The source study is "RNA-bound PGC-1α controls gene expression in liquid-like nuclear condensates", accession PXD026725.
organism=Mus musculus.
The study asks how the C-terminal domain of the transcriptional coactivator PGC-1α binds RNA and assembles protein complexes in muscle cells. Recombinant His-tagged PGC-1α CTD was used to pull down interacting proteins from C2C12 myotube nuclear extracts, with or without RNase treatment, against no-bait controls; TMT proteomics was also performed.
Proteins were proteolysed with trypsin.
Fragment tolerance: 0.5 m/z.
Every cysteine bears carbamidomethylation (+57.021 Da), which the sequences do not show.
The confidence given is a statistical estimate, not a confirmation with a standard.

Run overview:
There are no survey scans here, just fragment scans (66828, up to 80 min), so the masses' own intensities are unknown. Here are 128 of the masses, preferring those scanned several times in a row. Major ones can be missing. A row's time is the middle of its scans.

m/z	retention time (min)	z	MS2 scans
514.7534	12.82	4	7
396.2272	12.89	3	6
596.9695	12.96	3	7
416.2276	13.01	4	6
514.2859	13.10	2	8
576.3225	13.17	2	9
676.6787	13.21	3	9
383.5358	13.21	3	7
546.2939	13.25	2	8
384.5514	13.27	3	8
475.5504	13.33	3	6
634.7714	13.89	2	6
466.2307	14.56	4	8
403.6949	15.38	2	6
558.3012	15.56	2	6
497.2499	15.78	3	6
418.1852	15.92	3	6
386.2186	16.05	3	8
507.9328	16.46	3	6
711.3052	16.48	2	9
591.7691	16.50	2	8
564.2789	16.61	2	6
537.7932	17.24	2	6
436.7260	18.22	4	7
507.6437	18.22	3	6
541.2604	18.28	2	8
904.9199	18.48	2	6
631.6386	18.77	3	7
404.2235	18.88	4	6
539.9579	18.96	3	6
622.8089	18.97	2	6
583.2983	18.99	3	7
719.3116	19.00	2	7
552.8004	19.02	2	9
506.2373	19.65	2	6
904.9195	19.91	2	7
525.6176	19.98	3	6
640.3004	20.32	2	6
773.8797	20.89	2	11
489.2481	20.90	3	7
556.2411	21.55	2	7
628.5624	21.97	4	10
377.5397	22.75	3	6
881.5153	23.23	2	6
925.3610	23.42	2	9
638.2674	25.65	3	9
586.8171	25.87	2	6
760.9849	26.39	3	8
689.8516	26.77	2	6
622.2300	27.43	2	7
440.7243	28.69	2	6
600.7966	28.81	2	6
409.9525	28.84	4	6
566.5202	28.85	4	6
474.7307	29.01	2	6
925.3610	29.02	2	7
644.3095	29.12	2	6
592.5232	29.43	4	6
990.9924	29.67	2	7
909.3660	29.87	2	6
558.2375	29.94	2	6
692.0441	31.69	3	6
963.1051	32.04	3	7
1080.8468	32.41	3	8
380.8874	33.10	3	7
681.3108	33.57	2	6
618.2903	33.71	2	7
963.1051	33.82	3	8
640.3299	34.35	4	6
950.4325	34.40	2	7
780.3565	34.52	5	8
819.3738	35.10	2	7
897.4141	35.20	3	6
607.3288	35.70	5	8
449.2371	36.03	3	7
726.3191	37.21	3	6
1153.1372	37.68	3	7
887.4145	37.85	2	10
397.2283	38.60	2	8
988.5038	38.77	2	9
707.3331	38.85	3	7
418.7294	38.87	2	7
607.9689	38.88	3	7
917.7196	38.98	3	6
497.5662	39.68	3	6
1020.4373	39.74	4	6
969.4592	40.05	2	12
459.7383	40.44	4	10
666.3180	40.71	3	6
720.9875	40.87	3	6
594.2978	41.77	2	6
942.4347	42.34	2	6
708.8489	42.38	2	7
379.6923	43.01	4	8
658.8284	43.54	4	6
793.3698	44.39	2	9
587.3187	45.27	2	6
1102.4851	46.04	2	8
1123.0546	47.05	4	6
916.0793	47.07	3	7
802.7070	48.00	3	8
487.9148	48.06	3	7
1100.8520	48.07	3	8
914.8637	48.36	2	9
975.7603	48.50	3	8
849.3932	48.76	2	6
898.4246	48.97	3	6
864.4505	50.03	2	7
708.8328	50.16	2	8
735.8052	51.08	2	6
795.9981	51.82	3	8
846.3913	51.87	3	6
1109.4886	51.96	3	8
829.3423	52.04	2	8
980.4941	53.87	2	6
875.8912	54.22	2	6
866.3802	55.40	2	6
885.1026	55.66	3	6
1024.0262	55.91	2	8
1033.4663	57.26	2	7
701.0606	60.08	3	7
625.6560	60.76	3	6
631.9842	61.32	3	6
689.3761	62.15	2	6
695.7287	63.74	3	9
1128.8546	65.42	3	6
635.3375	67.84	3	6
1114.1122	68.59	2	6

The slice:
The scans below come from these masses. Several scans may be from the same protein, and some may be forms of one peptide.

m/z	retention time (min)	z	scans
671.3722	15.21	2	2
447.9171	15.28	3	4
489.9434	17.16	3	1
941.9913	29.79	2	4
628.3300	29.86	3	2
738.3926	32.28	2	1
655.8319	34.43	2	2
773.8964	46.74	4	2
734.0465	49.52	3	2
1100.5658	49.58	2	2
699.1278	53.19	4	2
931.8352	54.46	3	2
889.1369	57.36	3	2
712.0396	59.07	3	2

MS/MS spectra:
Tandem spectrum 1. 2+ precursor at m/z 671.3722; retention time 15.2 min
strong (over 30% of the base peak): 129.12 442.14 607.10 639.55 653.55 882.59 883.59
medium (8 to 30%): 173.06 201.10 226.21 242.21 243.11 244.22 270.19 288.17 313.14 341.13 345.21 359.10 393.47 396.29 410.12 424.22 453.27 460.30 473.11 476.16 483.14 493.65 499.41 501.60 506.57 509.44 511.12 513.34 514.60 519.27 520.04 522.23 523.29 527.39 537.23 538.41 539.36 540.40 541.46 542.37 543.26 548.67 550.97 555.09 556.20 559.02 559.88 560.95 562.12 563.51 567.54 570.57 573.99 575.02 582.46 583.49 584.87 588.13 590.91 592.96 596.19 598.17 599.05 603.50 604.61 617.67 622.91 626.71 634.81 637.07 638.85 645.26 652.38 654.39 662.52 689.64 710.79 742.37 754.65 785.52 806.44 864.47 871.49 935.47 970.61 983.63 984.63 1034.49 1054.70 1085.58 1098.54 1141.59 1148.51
Fragment ions: {"y2": 244.22, "y3": 345.21, "y7": 785.52, "y7^2": 393.47, "y8": 882.59, "y9": 983.63, "y10": 1054.70, "y12^2": 607.10, "b2": 201.10, "b3": 288.17, "b4": 359.10, "b5": 460.30, "b11": 1098.54, "y1-H2O": 129.12, "y2-H2O": 226.21, "b3-H2O": 270.19, "b4-H2O": 341.13, "a2": 173.06, "b5-H2O or y8^2": 442.14, "parent-H2O^2": 662.52, "y8 iso1": 883.59, "y9 iso1": 984.63}
Interpretation: EASATPPSKKTPK - 99%
Source protein: Nascent polypeptide-associated complex subunit alpha, muscle-specific form (Naca, P70670)

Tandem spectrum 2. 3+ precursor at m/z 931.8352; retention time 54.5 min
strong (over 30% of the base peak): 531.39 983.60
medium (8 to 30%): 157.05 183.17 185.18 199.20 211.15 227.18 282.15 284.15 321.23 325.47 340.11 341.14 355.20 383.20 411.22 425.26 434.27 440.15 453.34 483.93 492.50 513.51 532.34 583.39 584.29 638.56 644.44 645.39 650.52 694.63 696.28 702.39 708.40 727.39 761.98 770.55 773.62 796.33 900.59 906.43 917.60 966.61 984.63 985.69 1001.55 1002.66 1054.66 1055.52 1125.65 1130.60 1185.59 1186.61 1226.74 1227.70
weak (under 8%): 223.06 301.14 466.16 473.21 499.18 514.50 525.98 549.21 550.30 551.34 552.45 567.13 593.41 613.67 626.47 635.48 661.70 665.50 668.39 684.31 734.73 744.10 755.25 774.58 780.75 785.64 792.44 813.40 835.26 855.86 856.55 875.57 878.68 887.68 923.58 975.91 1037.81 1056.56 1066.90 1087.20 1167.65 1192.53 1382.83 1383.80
Fragment ions: {"y3": 321.23, "y4": 434.27, "y5": 531.39, "y6": 644.44, "y7": 773.62, "y9": 983.60, "y10": 1054.66, "y11": 1125.65, "y12": 1226.74, "y14": 1382.83, "b7": 702.39, "b9": 900.59, "b10": 1001.55, "b12": 1185.59, "b12^2": 593.41, "y6-H2O": 626.47, "y9-NH3": 966.61, "b2-NH3": 183.17, "b6-H2O": 583.39, "b7-H2O": 684.31, "b12-H2O": 1167.65, "y9^2 or b10-H2O^2": 492.50, "y5 iso1": 532.34, "y7 iso1": 774.58, "y9 iso1": 984.63, "b10 iso1": 1002.66, "y10 iso1": 1055.52, "b12 iso1": 1186.61, "y12 iso1": 1227.70, "y14 iso1": 1383.80}
Interpretation: KAGSKETPTTPSPEGVTAAPLEIPISSK - 99%
Source protein: Nascent polypeptide-associated complex subunit alpha, muscle-specific form (Naca, P70670)

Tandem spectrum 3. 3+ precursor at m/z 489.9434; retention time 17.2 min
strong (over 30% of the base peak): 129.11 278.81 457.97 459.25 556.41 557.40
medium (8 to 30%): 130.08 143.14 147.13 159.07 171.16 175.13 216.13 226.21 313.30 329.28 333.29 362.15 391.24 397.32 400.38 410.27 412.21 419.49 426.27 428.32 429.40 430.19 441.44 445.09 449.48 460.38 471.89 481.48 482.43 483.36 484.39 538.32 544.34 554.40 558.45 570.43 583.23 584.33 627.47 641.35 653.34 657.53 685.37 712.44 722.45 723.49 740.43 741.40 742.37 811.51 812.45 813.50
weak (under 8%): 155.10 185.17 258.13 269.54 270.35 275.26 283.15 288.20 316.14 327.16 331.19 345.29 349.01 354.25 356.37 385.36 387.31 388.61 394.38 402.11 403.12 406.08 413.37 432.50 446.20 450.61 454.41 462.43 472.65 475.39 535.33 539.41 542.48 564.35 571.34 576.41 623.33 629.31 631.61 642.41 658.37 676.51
Fragment ions: {"y1": 147.13, "y2": 275.26, "y4": 459.25, "y5": 556.41, "y5^2": 278.81, "y6": 657.53, "y6^2": 329.28, "y14^2": 685.37, "b2": 171.16, "b7": 653.34, "b8": 740.43, "b9": 811.51, "y1-H2O": 129.11, "y3-NH3": 345.29, "y5-H2O": 538.32, "b6-H2O": 564.35, "b8-H2O": 722.45, "a2": 143.14, "y4 iso1": 460.38, "y5 iso1": 557.40, "y6 iso1": 658.37, "b8-H2O iso1": 723.49, "b8 iso1": 741.40, "b9 iso1": 812.45}
Interpretation: VAGPKEASATPPSKK - 99%
Source protein: Nascent polypeptide-associated complex subunit alpha, muscle-specific form (Naca, P70670)

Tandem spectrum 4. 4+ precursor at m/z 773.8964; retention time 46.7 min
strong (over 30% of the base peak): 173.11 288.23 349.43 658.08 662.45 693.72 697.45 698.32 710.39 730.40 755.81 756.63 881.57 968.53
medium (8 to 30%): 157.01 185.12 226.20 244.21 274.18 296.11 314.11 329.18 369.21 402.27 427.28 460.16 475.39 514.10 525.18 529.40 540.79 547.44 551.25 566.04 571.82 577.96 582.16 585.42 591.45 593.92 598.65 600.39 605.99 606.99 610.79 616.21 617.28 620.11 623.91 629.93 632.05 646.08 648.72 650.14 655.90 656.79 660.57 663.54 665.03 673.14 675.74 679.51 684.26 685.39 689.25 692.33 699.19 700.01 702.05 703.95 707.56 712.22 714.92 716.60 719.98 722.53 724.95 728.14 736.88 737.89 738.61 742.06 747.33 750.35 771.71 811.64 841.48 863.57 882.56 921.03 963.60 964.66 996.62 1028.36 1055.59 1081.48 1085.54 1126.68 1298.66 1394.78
Fragment ions: {"y4": 402.27, "y6": 600.39, "y7": 697.45, "y7^2": 349.43, "y9": 881.57, "y11": 1081.48, "y12^2": 605.99, "y14": 1394.78, "b2": 173.11, "b3": 244.21, "b11": 1055.59, "b12^2": 571.82, "b14^2": 665.03, "y3-NH3": 288.23, "b3-H2O": 226.20, "y10 or b10": 968.53, "y7 iso1": 698.32, "y9 iso1": 882.56}
Interpretation: TAAPKETPATSSEGVTAVPSEISPSPPTPASK - 99%
Source protein: Nascent polypeptide-associated complex subunit alpha, muscle-specific form (Naca, P70670)

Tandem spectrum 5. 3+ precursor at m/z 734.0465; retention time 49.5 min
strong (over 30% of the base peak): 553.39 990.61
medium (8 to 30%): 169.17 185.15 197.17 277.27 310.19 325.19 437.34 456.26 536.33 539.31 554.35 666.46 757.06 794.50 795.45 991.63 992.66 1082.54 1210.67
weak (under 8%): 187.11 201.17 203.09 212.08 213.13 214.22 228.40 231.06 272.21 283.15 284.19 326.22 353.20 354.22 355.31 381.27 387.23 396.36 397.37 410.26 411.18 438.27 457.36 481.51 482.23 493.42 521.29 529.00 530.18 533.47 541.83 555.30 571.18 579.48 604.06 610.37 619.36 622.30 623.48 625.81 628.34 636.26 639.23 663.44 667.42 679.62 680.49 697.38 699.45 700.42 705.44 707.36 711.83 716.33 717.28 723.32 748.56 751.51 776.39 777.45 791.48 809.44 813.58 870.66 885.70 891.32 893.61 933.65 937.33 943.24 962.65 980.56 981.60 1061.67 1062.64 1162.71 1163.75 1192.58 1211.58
Fragment ions: {"y2": 272.21, "y4": 456.26, "y5": 553.39, "y5^2": 277.27, "y6": 666.46, "y7": 794.50, "y8": 893.61, "y9": 990.61, "y10": 1061.67, "y11": 1162.71, "b2": 231.06, "b13": 1210.67, "y5-NH3": 536.33, "y7-NH3": 777.45, "b2-H2O": 213.13, "b3-H2O": 310.19, "b4-H2O": 381.27, "y4 iso1": 457.36, "y5 iso1": 554.35, "y6 iso1": 667.42, "y7 iso1": 795.45, "y9 iso1": 991.63, "y10 iso1": 1062.64, "y11 iso1": 1163.75, "b13 iso1": 1211.58}
Interpretation: ETPAPSPEGATTAPVQIPPSPR - 99%
Source protein: Nascent polypeptide-associated complex subunit alpha, muscle-specific form (Naca, P70670)

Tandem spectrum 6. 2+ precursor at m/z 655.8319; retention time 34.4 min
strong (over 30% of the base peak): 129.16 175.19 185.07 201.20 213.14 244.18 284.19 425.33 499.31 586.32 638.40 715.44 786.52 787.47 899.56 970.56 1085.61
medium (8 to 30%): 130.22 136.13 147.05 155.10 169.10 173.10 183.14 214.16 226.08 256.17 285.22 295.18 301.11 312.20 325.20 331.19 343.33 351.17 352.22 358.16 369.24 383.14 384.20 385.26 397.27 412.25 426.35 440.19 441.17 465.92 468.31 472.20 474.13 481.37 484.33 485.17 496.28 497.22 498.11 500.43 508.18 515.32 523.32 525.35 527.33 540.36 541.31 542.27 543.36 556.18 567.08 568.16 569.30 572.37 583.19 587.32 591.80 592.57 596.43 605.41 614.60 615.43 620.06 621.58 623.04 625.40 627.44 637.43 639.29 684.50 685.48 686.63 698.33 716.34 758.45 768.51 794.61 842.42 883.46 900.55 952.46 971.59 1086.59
Fragment ions: {"y1": 147.05, "y2": 244.18, "y3": 331.19, "y5": 499.31, "y6": 586.32, "y7": 715.44, "y8": 786.52, "y9": 899.56, "y10": 970.56, "y11": 1085.61, "b2": 129.16, "b3": 226.08, "b5": 412.25, "b6": 525.35, "b7": 596.43, "y5-H2O": 481.37, "a5": 384.20, "y5 iso1": 500.43, "y6 iso1": 587.32, "y7 iso1": 716.34, "y8 iso1": 787.47, "y9 iso1": 900.55, "y10 iso1": 971.59, "y11 iso1": 1086.59}
Interpretation: GAPN[Deamidated]ALAESPASPK - 98%
Source protein: Nascent polypeptide-associated complex subunit alpha, muscle-specific form (Naca, P70670)

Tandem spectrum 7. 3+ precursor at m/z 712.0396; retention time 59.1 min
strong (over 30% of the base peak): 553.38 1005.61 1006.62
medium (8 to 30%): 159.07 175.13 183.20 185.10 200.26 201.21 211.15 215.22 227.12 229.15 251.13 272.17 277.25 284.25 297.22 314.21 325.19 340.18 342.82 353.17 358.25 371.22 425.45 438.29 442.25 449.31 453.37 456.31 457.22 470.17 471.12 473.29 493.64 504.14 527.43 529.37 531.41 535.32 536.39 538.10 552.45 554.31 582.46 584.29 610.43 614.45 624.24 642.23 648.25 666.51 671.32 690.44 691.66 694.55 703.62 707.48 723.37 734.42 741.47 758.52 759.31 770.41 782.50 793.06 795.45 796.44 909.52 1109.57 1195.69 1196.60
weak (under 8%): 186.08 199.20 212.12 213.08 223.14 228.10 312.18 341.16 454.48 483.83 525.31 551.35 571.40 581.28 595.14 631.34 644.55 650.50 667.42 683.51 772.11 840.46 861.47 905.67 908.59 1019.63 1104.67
Fragment ions: {"y1": 175.13, "y2": 272.17, "y4": 456.31, "y5": 553.38, "y5^2": 277.25, "y6": 666.51, "y7": 795.45, "y8": 908.59, "y9": 1005.61, "y10": 1104.67, "b8": 759.31, "y4-H2O": 438.29, "y5-H2O": 535.32, "b4-H2O": 371.22, "y5 iso1": 554.31, "y6 iso1": 667.42, "y7 iso1": 796.44, "y9 iso1": 1006.62}
Interpretation: ETSAPSEGVTAVPLEIPPSPR - 99%
Source protein: Nascent polypeptide-associated complex subunit alpha, muscle-specific form (Naca, P70670)

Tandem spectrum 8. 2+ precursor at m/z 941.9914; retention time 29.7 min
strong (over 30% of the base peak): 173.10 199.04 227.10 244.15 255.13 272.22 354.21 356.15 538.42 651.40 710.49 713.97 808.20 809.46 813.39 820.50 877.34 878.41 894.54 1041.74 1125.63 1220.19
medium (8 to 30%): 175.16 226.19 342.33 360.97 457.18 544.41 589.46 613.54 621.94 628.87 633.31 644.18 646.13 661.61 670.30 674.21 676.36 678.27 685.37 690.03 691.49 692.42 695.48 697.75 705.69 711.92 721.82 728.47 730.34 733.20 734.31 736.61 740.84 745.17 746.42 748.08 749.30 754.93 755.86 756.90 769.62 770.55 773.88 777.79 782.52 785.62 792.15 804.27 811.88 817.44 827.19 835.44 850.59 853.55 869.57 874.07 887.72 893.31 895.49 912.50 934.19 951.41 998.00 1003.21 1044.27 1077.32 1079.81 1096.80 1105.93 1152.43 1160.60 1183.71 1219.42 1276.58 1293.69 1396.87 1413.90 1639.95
Fragment ions: {"y5": 613.54, "y6": 710.49, "y8": 894.54, "y11": 1183.71, "y13": 1413.90, "y15": 1639.95, "b2": 173.10, "y2-H2O or b3-H2O": 226.19, "y2 or b3": 244.15, "y15^2 or b16^2": 820.50, "y8 iso1": 895.49}
Interpretation: TAAPEETSTTPSPQKIPK - 99%
Source protein: Nascent polypeptide-associated complex subunit alpha, muscle-specific form (Naca, P70670)

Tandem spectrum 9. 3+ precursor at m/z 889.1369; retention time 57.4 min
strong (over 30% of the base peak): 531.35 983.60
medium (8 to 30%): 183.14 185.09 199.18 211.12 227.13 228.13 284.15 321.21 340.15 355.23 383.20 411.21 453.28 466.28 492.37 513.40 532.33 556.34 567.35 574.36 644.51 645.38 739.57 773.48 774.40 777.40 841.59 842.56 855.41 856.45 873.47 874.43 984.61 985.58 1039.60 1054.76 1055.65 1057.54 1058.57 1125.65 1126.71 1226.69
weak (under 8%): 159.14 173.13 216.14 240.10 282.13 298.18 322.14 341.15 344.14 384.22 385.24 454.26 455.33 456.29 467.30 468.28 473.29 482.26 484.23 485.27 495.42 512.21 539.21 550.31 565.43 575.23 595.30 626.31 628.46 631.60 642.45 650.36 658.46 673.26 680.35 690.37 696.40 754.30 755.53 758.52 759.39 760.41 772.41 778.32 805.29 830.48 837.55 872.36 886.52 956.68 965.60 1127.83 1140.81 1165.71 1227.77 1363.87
Relative to scan 2, the neutral mass is about 128.09 Da lighter. Recurring here: that scan's y3, y5, y6, y7, y9, y10, y11 and y12. Moved by the same mass: scan 2's b7 to 574.36 (b6 here), b9 to 772.41 (b8 here), b10 to 873.47 (b9 here), b12 to 1057.54 (b11 here).
Fragment ions: {"y3": 321.21, "y5": 531.35, "y6": 644.51, "y7": 773.48, "y8": 886.52, "y9": 983.60, "y9^2": 492.37, "y10": 1054.76, "y11": 1125.65, "y12": 1226.69, "b4": 344.14, "b5": 473.29, "b6": 574.36, "b8": 772.41, "b9": 873.47, "b11": 1057.54, "b13^2": 642.45, "y5-H2O": 513.40, "y9-H2O": 965.60, "b6-H2O": 556.34, "b9-H2O": 855.41, "b11-H2O": 1039.60, "y5 iso1": 532.33, "b6 iso1": 575.23, "b9 iso1": 874.43, "y9 iso1": 984.61, "y10 iso1": 1055.65, "b11 iso1": 1058.57, "y11 iso1": 1126.71, "y12 iso1": 1227.77}
Interpretation: AGSKETPTTPSPEGVTAAPLEIPISSK - 99%
Source protein: Nascent polypeptide-associated complex subunit alpha, muscle-specific form (Naca, P70670)

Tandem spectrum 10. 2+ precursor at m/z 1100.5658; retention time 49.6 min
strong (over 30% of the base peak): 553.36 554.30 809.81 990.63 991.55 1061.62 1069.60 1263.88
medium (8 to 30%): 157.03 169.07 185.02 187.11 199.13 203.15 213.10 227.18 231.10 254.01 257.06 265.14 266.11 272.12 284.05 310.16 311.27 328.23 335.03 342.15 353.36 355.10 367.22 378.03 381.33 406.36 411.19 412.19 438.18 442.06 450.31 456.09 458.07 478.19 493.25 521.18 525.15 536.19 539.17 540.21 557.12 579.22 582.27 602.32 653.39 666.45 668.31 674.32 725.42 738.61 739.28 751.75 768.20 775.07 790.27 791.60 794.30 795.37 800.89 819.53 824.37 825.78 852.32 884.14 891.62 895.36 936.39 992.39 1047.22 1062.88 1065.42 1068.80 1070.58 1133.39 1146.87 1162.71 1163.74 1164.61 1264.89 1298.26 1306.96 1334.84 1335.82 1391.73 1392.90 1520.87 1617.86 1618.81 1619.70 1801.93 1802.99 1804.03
Same neutral mass as scan 5, at another charge and at about the same time. Recurring here: scan 5's b2, y2, y5, y6, y9, y10 and y11.
Fragment ions: {"y2": 272.12, "y5": 553.36, "y6": 666.45, "y9": 990.63, "y10": 1061.62, "y11": 1162.71, "y12": 1263.88, "y13": 1334.84, "y14": 1391.73, "y15": 1520.87, "y16": 1617.86, "y16^2": 809.81, "y18": 1801.93, "b2": 231.10, "b3": 328.23, "y1-H2O": 157.03, "y3-NH3": 342.15, "b2-H2O": 213.10, "b3-H2O": 310.16, "b5-H2O": 478.19, "a2": 203.15, "y5 iso1": 554.30, "y9 iso1": 991.55, "y12 iso1": 1264.89, "y13 iso1": 1335.82, "y14 iso1": 1392.90, "y18 iso1": 1802.99}
Interpretation: ETPAPSPEGATTAPVQIPPSPR - 99%
Source protein: Nascent polypeptide-associated complex subunit alpha, muscle-specific form (Naca, P70670)

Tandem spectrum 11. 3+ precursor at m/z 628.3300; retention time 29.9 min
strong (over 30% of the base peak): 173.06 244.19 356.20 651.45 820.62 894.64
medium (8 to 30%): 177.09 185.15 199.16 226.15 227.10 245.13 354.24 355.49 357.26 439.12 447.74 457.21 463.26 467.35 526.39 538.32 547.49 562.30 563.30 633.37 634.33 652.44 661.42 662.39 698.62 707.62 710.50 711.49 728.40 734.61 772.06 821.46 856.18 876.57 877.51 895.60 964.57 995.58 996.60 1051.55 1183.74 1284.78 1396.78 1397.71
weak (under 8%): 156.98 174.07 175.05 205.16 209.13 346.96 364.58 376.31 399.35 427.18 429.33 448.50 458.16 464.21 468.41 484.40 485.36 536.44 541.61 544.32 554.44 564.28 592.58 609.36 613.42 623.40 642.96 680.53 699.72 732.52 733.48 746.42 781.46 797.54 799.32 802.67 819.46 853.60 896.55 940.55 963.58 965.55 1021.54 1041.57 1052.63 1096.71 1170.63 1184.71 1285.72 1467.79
Same neutral mass as scan 8, at another charge and at about the same time. Recurring here: that scan's b2, y5, y6, y8 and y11.
Fragment ions: {"y3": 357.26, "y4": 485.36, "y5": 613.42, "y6": 710.50, "y6^2": 356.20, "y7": 797.54, "y7^2": 399.35, "y8": 894.64, "y8^2": 447.74, "y9": 995.58, "y10": 1096.71, "y11": 1183.74, "y11^2": 592.58, "y12": 1284.78, "y12^2": 642.96, "y13^2": 707.62, "y14^2": 772.06, "y15^3": 547.49, "y16^2": 856.18, "b2": 173.06, "y4-H2O": 467.35, "y8-H2O": 876.57, "y8-NH3": 877.51, "y13-NH3": 1396.78, "y13-H2O^2": 698.62, "b3-H2O or y2-H2O": 226.15, "y2 or b3": 244.19, "y15^2 or b16^2": 820.62, "y6 iso1": 711.49, "y8 iso1": 895.60, "y11 iso1": 1184.71, "y12 iso1": 1285.72, "y13-NH3 iso1": 1397.71}
Interpretation: TAAPEETSTTPSPQKIPK - 99%
Source protein: Nascent polypeptide-associated complex subunit alpha, muscle-specific form (Naca, P70670)

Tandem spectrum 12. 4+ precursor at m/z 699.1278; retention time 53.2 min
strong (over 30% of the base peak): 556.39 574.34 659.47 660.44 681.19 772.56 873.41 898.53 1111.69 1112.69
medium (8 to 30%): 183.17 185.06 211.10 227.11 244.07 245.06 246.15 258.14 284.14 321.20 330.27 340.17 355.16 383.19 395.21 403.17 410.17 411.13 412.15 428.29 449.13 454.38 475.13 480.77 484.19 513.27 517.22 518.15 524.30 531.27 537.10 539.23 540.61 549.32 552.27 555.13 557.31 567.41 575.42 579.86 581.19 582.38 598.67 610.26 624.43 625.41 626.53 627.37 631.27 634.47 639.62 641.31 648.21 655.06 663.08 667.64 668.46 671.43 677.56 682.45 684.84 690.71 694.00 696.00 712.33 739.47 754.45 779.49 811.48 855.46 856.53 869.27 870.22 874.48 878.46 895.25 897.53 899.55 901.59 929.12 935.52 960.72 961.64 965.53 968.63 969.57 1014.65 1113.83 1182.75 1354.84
Against scan 9, the neutral mass is about 128.09 Da heavier. Shared peaks include scan 9's b6 and b9. Moved by the same mass: that scan's y5 to 659.47 (y6 here), y6 to 772.56 (y7 here), y7 to 901.59 (y8 here), y8 to 1014.65 (y9 here), y9 to 1111.69 (y10 here).
Fragment ions: {"y6": 659.47, "y7": 772.56, "y8": 901.59, "y9": 1014.65, "y10": 1111.69, "y11": 1182.75, "y13": 1354.84, "y17^2": 869.27, "b6": 574.34, "b7": 671.43, "b9": 873.41, "b9-H2O": 855.46, "y10^2 or b6-H2O": 556.39, "b8-H2O or y7-H2O": 754.45, "b6 iso1": 575.42, "y6 iso1": 660.44, "b9-H2O iso1": 856.53, "y10 iso1": 1112.69}
Interpretation: AGSKETPTTPSPEGVTAAPLEIPISSKK - 99%
Source protein: Nascent polypeptide-associated complex subunit alpha, muscle-specific form (Naca, P70670)

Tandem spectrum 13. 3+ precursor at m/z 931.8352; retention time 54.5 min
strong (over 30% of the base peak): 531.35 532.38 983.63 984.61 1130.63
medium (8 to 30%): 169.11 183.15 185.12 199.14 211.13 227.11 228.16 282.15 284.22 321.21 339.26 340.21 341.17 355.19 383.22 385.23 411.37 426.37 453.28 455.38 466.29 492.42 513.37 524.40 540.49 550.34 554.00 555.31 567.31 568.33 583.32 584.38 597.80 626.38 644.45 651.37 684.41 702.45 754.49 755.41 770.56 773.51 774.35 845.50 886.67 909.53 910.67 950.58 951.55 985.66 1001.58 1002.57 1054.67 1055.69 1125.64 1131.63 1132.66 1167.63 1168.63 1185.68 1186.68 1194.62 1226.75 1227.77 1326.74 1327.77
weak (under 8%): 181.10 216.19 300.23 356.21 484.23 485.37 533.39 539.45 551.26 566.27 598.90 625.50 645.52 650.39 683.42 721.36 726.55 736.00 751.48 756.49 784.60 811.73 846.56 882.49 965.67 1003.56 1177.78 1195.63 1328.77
The same precursor as scan 2 and at about the same time. Recurring here: scan 2's y3, y5, y6, y7, y9, y10, y11 and y12.
Fragment ions: {"y3": 321.21, "y5": 531.35, "y6": 644.45, "y7": 773.51, "y8": 886.67, "y9": 983.63, "y10": 1054.67, "y11": 1125.64, "y12": 1226.75, "b7": 702.45, "b10": 1001.58, "b12": 1185.68, "b16^2": 784.60, "y2-H2O": 216.19, "y5-H2O": 513.37, "y9-H2O": 965.67, "b2-NH3": 183.15, "b6-H2O": 583.32, "b6-NH3": 584.38, "b7-H2O": 684.41, "b9-H2O": 882.49, "b12-H2O": 1167.63, "y9^2 or b10-H2O^2": 492.42, "y5 iso1": 532.38, "y6 iso1": 645.52, "y9 iso1": 984.61, "b10 iso1": 1002.57, "b12 iso1": 1186.68, "y12 iso1": 1227.77}
Interpretation: KAGSKETPTTPSPEGVTAAPLEIPISSK - 90%
Source protein: Nascent polypeptide-associated complex subunit alpha, muscle-specific form (Naca, P70670)

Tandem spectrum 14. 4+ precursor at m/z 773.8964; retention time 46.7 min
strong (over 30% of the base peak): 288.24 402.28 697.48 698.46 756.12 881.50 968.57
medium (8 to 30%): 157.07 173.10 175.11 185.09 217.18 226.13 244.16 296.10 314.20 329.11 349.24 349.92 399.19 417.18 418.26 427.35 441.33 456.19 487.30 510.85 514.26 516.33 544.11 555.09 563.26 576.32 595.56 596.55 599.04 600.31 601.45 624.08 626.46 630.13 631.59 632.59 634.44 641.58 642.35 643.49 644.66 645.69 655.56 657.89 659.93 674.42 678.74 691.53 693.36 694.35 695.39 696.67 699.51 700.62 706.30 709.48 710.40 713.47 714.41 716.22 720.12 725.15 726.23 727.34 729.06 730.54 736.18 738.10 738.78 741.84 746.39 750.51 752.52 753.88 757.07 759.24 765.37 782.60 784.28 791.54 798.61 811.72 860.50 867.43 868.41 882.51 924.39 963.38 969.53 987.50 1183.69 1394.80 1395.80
Same precursor as scan 4 and at about the same time. Shared peaks include that scan's b2, b3, y4, y6, y7, y9 and y14.
Fragment ions: {"y4": 402.28, "y6": 600.31, "y7": 697.48, "y9": 881.50, "y14": 1394.80, "b2": 173.10, "b3": 244.16, "b9": 867.43, "b15^2": 714.41, "y2-NH3": 217.18, "y3-NH3": 288.24, "b3-H2O": 226.13, "b16-H2O^2": 756.12, "a5 or y9^2": 441.33, "y10 or b10": 968.57, "y6 iso1": 601.45, "y7 iso1": 698.46, "y9 iso1": 882.51, "y14 iso1": 1395.80}
Interpretation: TAAPKETPATSSEGVTAVPSEISPSPPTPASK - 90%
Source protein: Nascent polypeptide-associated complex subunit alpha, muscle-specific form (Naca, P70670)

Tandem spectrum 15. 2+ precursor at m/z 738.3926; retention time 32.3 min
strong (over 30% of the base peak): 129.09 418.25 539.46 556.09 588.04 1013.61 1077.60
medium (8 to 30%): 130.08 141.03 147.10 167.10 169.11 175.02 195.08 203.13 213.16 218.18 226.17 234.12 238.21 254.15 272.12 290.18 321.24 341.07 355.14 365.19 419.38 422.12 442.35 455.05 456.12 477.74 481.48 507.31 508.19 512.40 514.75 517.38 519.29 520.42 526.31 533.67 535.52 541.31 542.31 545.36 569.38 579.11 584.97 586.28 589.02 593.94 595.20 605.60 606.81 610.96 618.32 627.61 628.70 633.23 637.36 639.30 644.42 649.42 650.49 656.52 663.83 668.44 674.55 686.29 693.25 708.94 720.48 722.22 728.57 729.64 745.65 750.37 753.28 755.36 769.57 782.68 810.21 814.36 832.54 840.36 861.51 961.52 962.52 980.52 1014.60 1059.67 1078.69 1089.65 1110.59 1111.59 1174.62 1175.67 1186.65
Fragment ions: {"y1": 147.10, "y2": 234.12, "y3": 321.24, "y4": 418.25, "y5": 519.29, "y6": 618.32, "y8": 832.54, "y9": 961.52, "y10": 1089.65, "y10^2": 545.36, "y11": 1186.65, "y12^2": 637.36, "b2": 203.13, "b3": 290.18, "b6": 644.42, "y1-H2O": 129.09, "b3-H2O": 272.12, "a2": 175.02, "parent-H2O^2": 729.64, "y4 iso1": 419.38, "y9 iso1": 962.52}
Interpretation: MASPKETLVTPSSK - 99%
Source protein: Nascent polypeptide-associated complex subunit alpha, muscle-specific form (Naca, P70670)

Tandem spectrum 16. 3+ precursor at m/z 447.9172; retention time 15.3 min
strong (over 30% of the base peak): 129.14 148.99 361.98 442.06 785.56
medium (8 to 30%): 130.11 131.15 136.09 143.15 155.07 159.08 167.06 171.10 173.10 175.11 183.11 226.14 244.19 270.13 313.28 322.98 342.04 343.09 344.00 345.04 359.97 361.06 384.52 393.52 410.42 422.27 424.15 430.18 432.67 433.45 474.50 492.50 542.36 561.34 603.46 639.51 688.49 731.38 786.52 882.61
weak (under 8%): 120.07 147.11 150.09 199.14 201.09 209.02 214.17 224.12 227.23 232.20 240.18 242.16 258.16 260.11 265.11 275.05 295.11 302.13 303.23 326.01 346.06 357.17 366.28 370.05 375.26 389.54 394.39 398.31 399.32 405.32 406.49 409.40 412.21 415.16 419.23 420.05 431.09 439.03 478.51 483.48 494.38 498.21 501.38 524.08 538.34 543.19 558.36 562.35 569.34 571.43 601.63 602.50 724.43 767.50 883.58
The same neutral mass as scan 1, in a different charge state and at about the same time. Recurring here: scan 1's b2, y2, y7, y7^2 and y8.
Fragment ions: {"y1": 147.11, "y2": 244.19, "y6": 688.49, "y7": 785.56, "y7^2": 393.52, "y8": 882.61, "y9^2": 492.50, "y11^2": 571.43, "b2": 201.09, "y1-H2O": 129.14, "y2-H2O": 226.14, "b2-H2O": 183.11, "a2 or y3^2": 173.10, "b3-H2O or b6-H2O^2": 270.13, "y7 iso1": 786.52, "y8 iso1": 883.58}
Interpretation: EASATPPSKKTPK - 99%
Source protein: Nascent polypeptide-associated complex subunit alpha, muscle-specific form (Naca, P70670)

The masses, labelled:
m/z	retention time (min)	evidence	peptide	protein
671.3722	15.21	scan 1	EASATPPSKKTPK	Naca
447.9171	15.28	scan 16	EASATPPSKKTPK	Naca
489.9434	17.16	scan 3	VAGPKEASATPPSKK	Naca
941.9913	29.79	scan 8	TAAPEETSTTPSPQKIPK	Naca
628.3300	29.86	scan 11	TAAPEETSTTPSPQKIPK	Naca
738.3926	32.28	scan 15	MASPKETLVTPSSK	Naca
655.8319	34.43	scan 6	GAPN[Deamidated]ALAESPASPK	Naca
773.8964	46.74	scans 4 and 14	TAAPKETPATSSEGVTAVPSEISPSPPTPASK	Naca
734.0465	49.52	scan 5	ETPAPSPEGATTAPVQIPPSPR	Naca
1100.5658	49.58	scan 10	ETPAPSPEGATTAPVQIPPSPR	Naca
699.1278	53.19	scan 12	AGSKETPTTPSPEGVTAAPLEIPISSKK	Naca
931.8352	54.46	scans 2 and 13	KAGSKETPTTPSPEGVTAAPLEIPISSK	Naca
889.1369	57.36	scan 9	AGSKETPTTPSPEGVTAAPLEIPISSK	Naca
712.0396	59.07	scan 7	ETSAPSEGVTAVPLEIPPSPR	Naca

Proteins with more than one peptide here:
- Scans 1, 2, 3, 4, 5, 6, 7, 8, 9, 10, 11, 12, 13, 14, 15 and 16: 11 peptides of Nascent polypeptide-associated complex subunit alpha, muscle-specific form (Naca, P70670). These scans cover residues 1233-1264, 1274-1287, 1292-1327, 1333-1353, 1363-1384, 1389-1417 and 1421-1434 of its 2187 residues.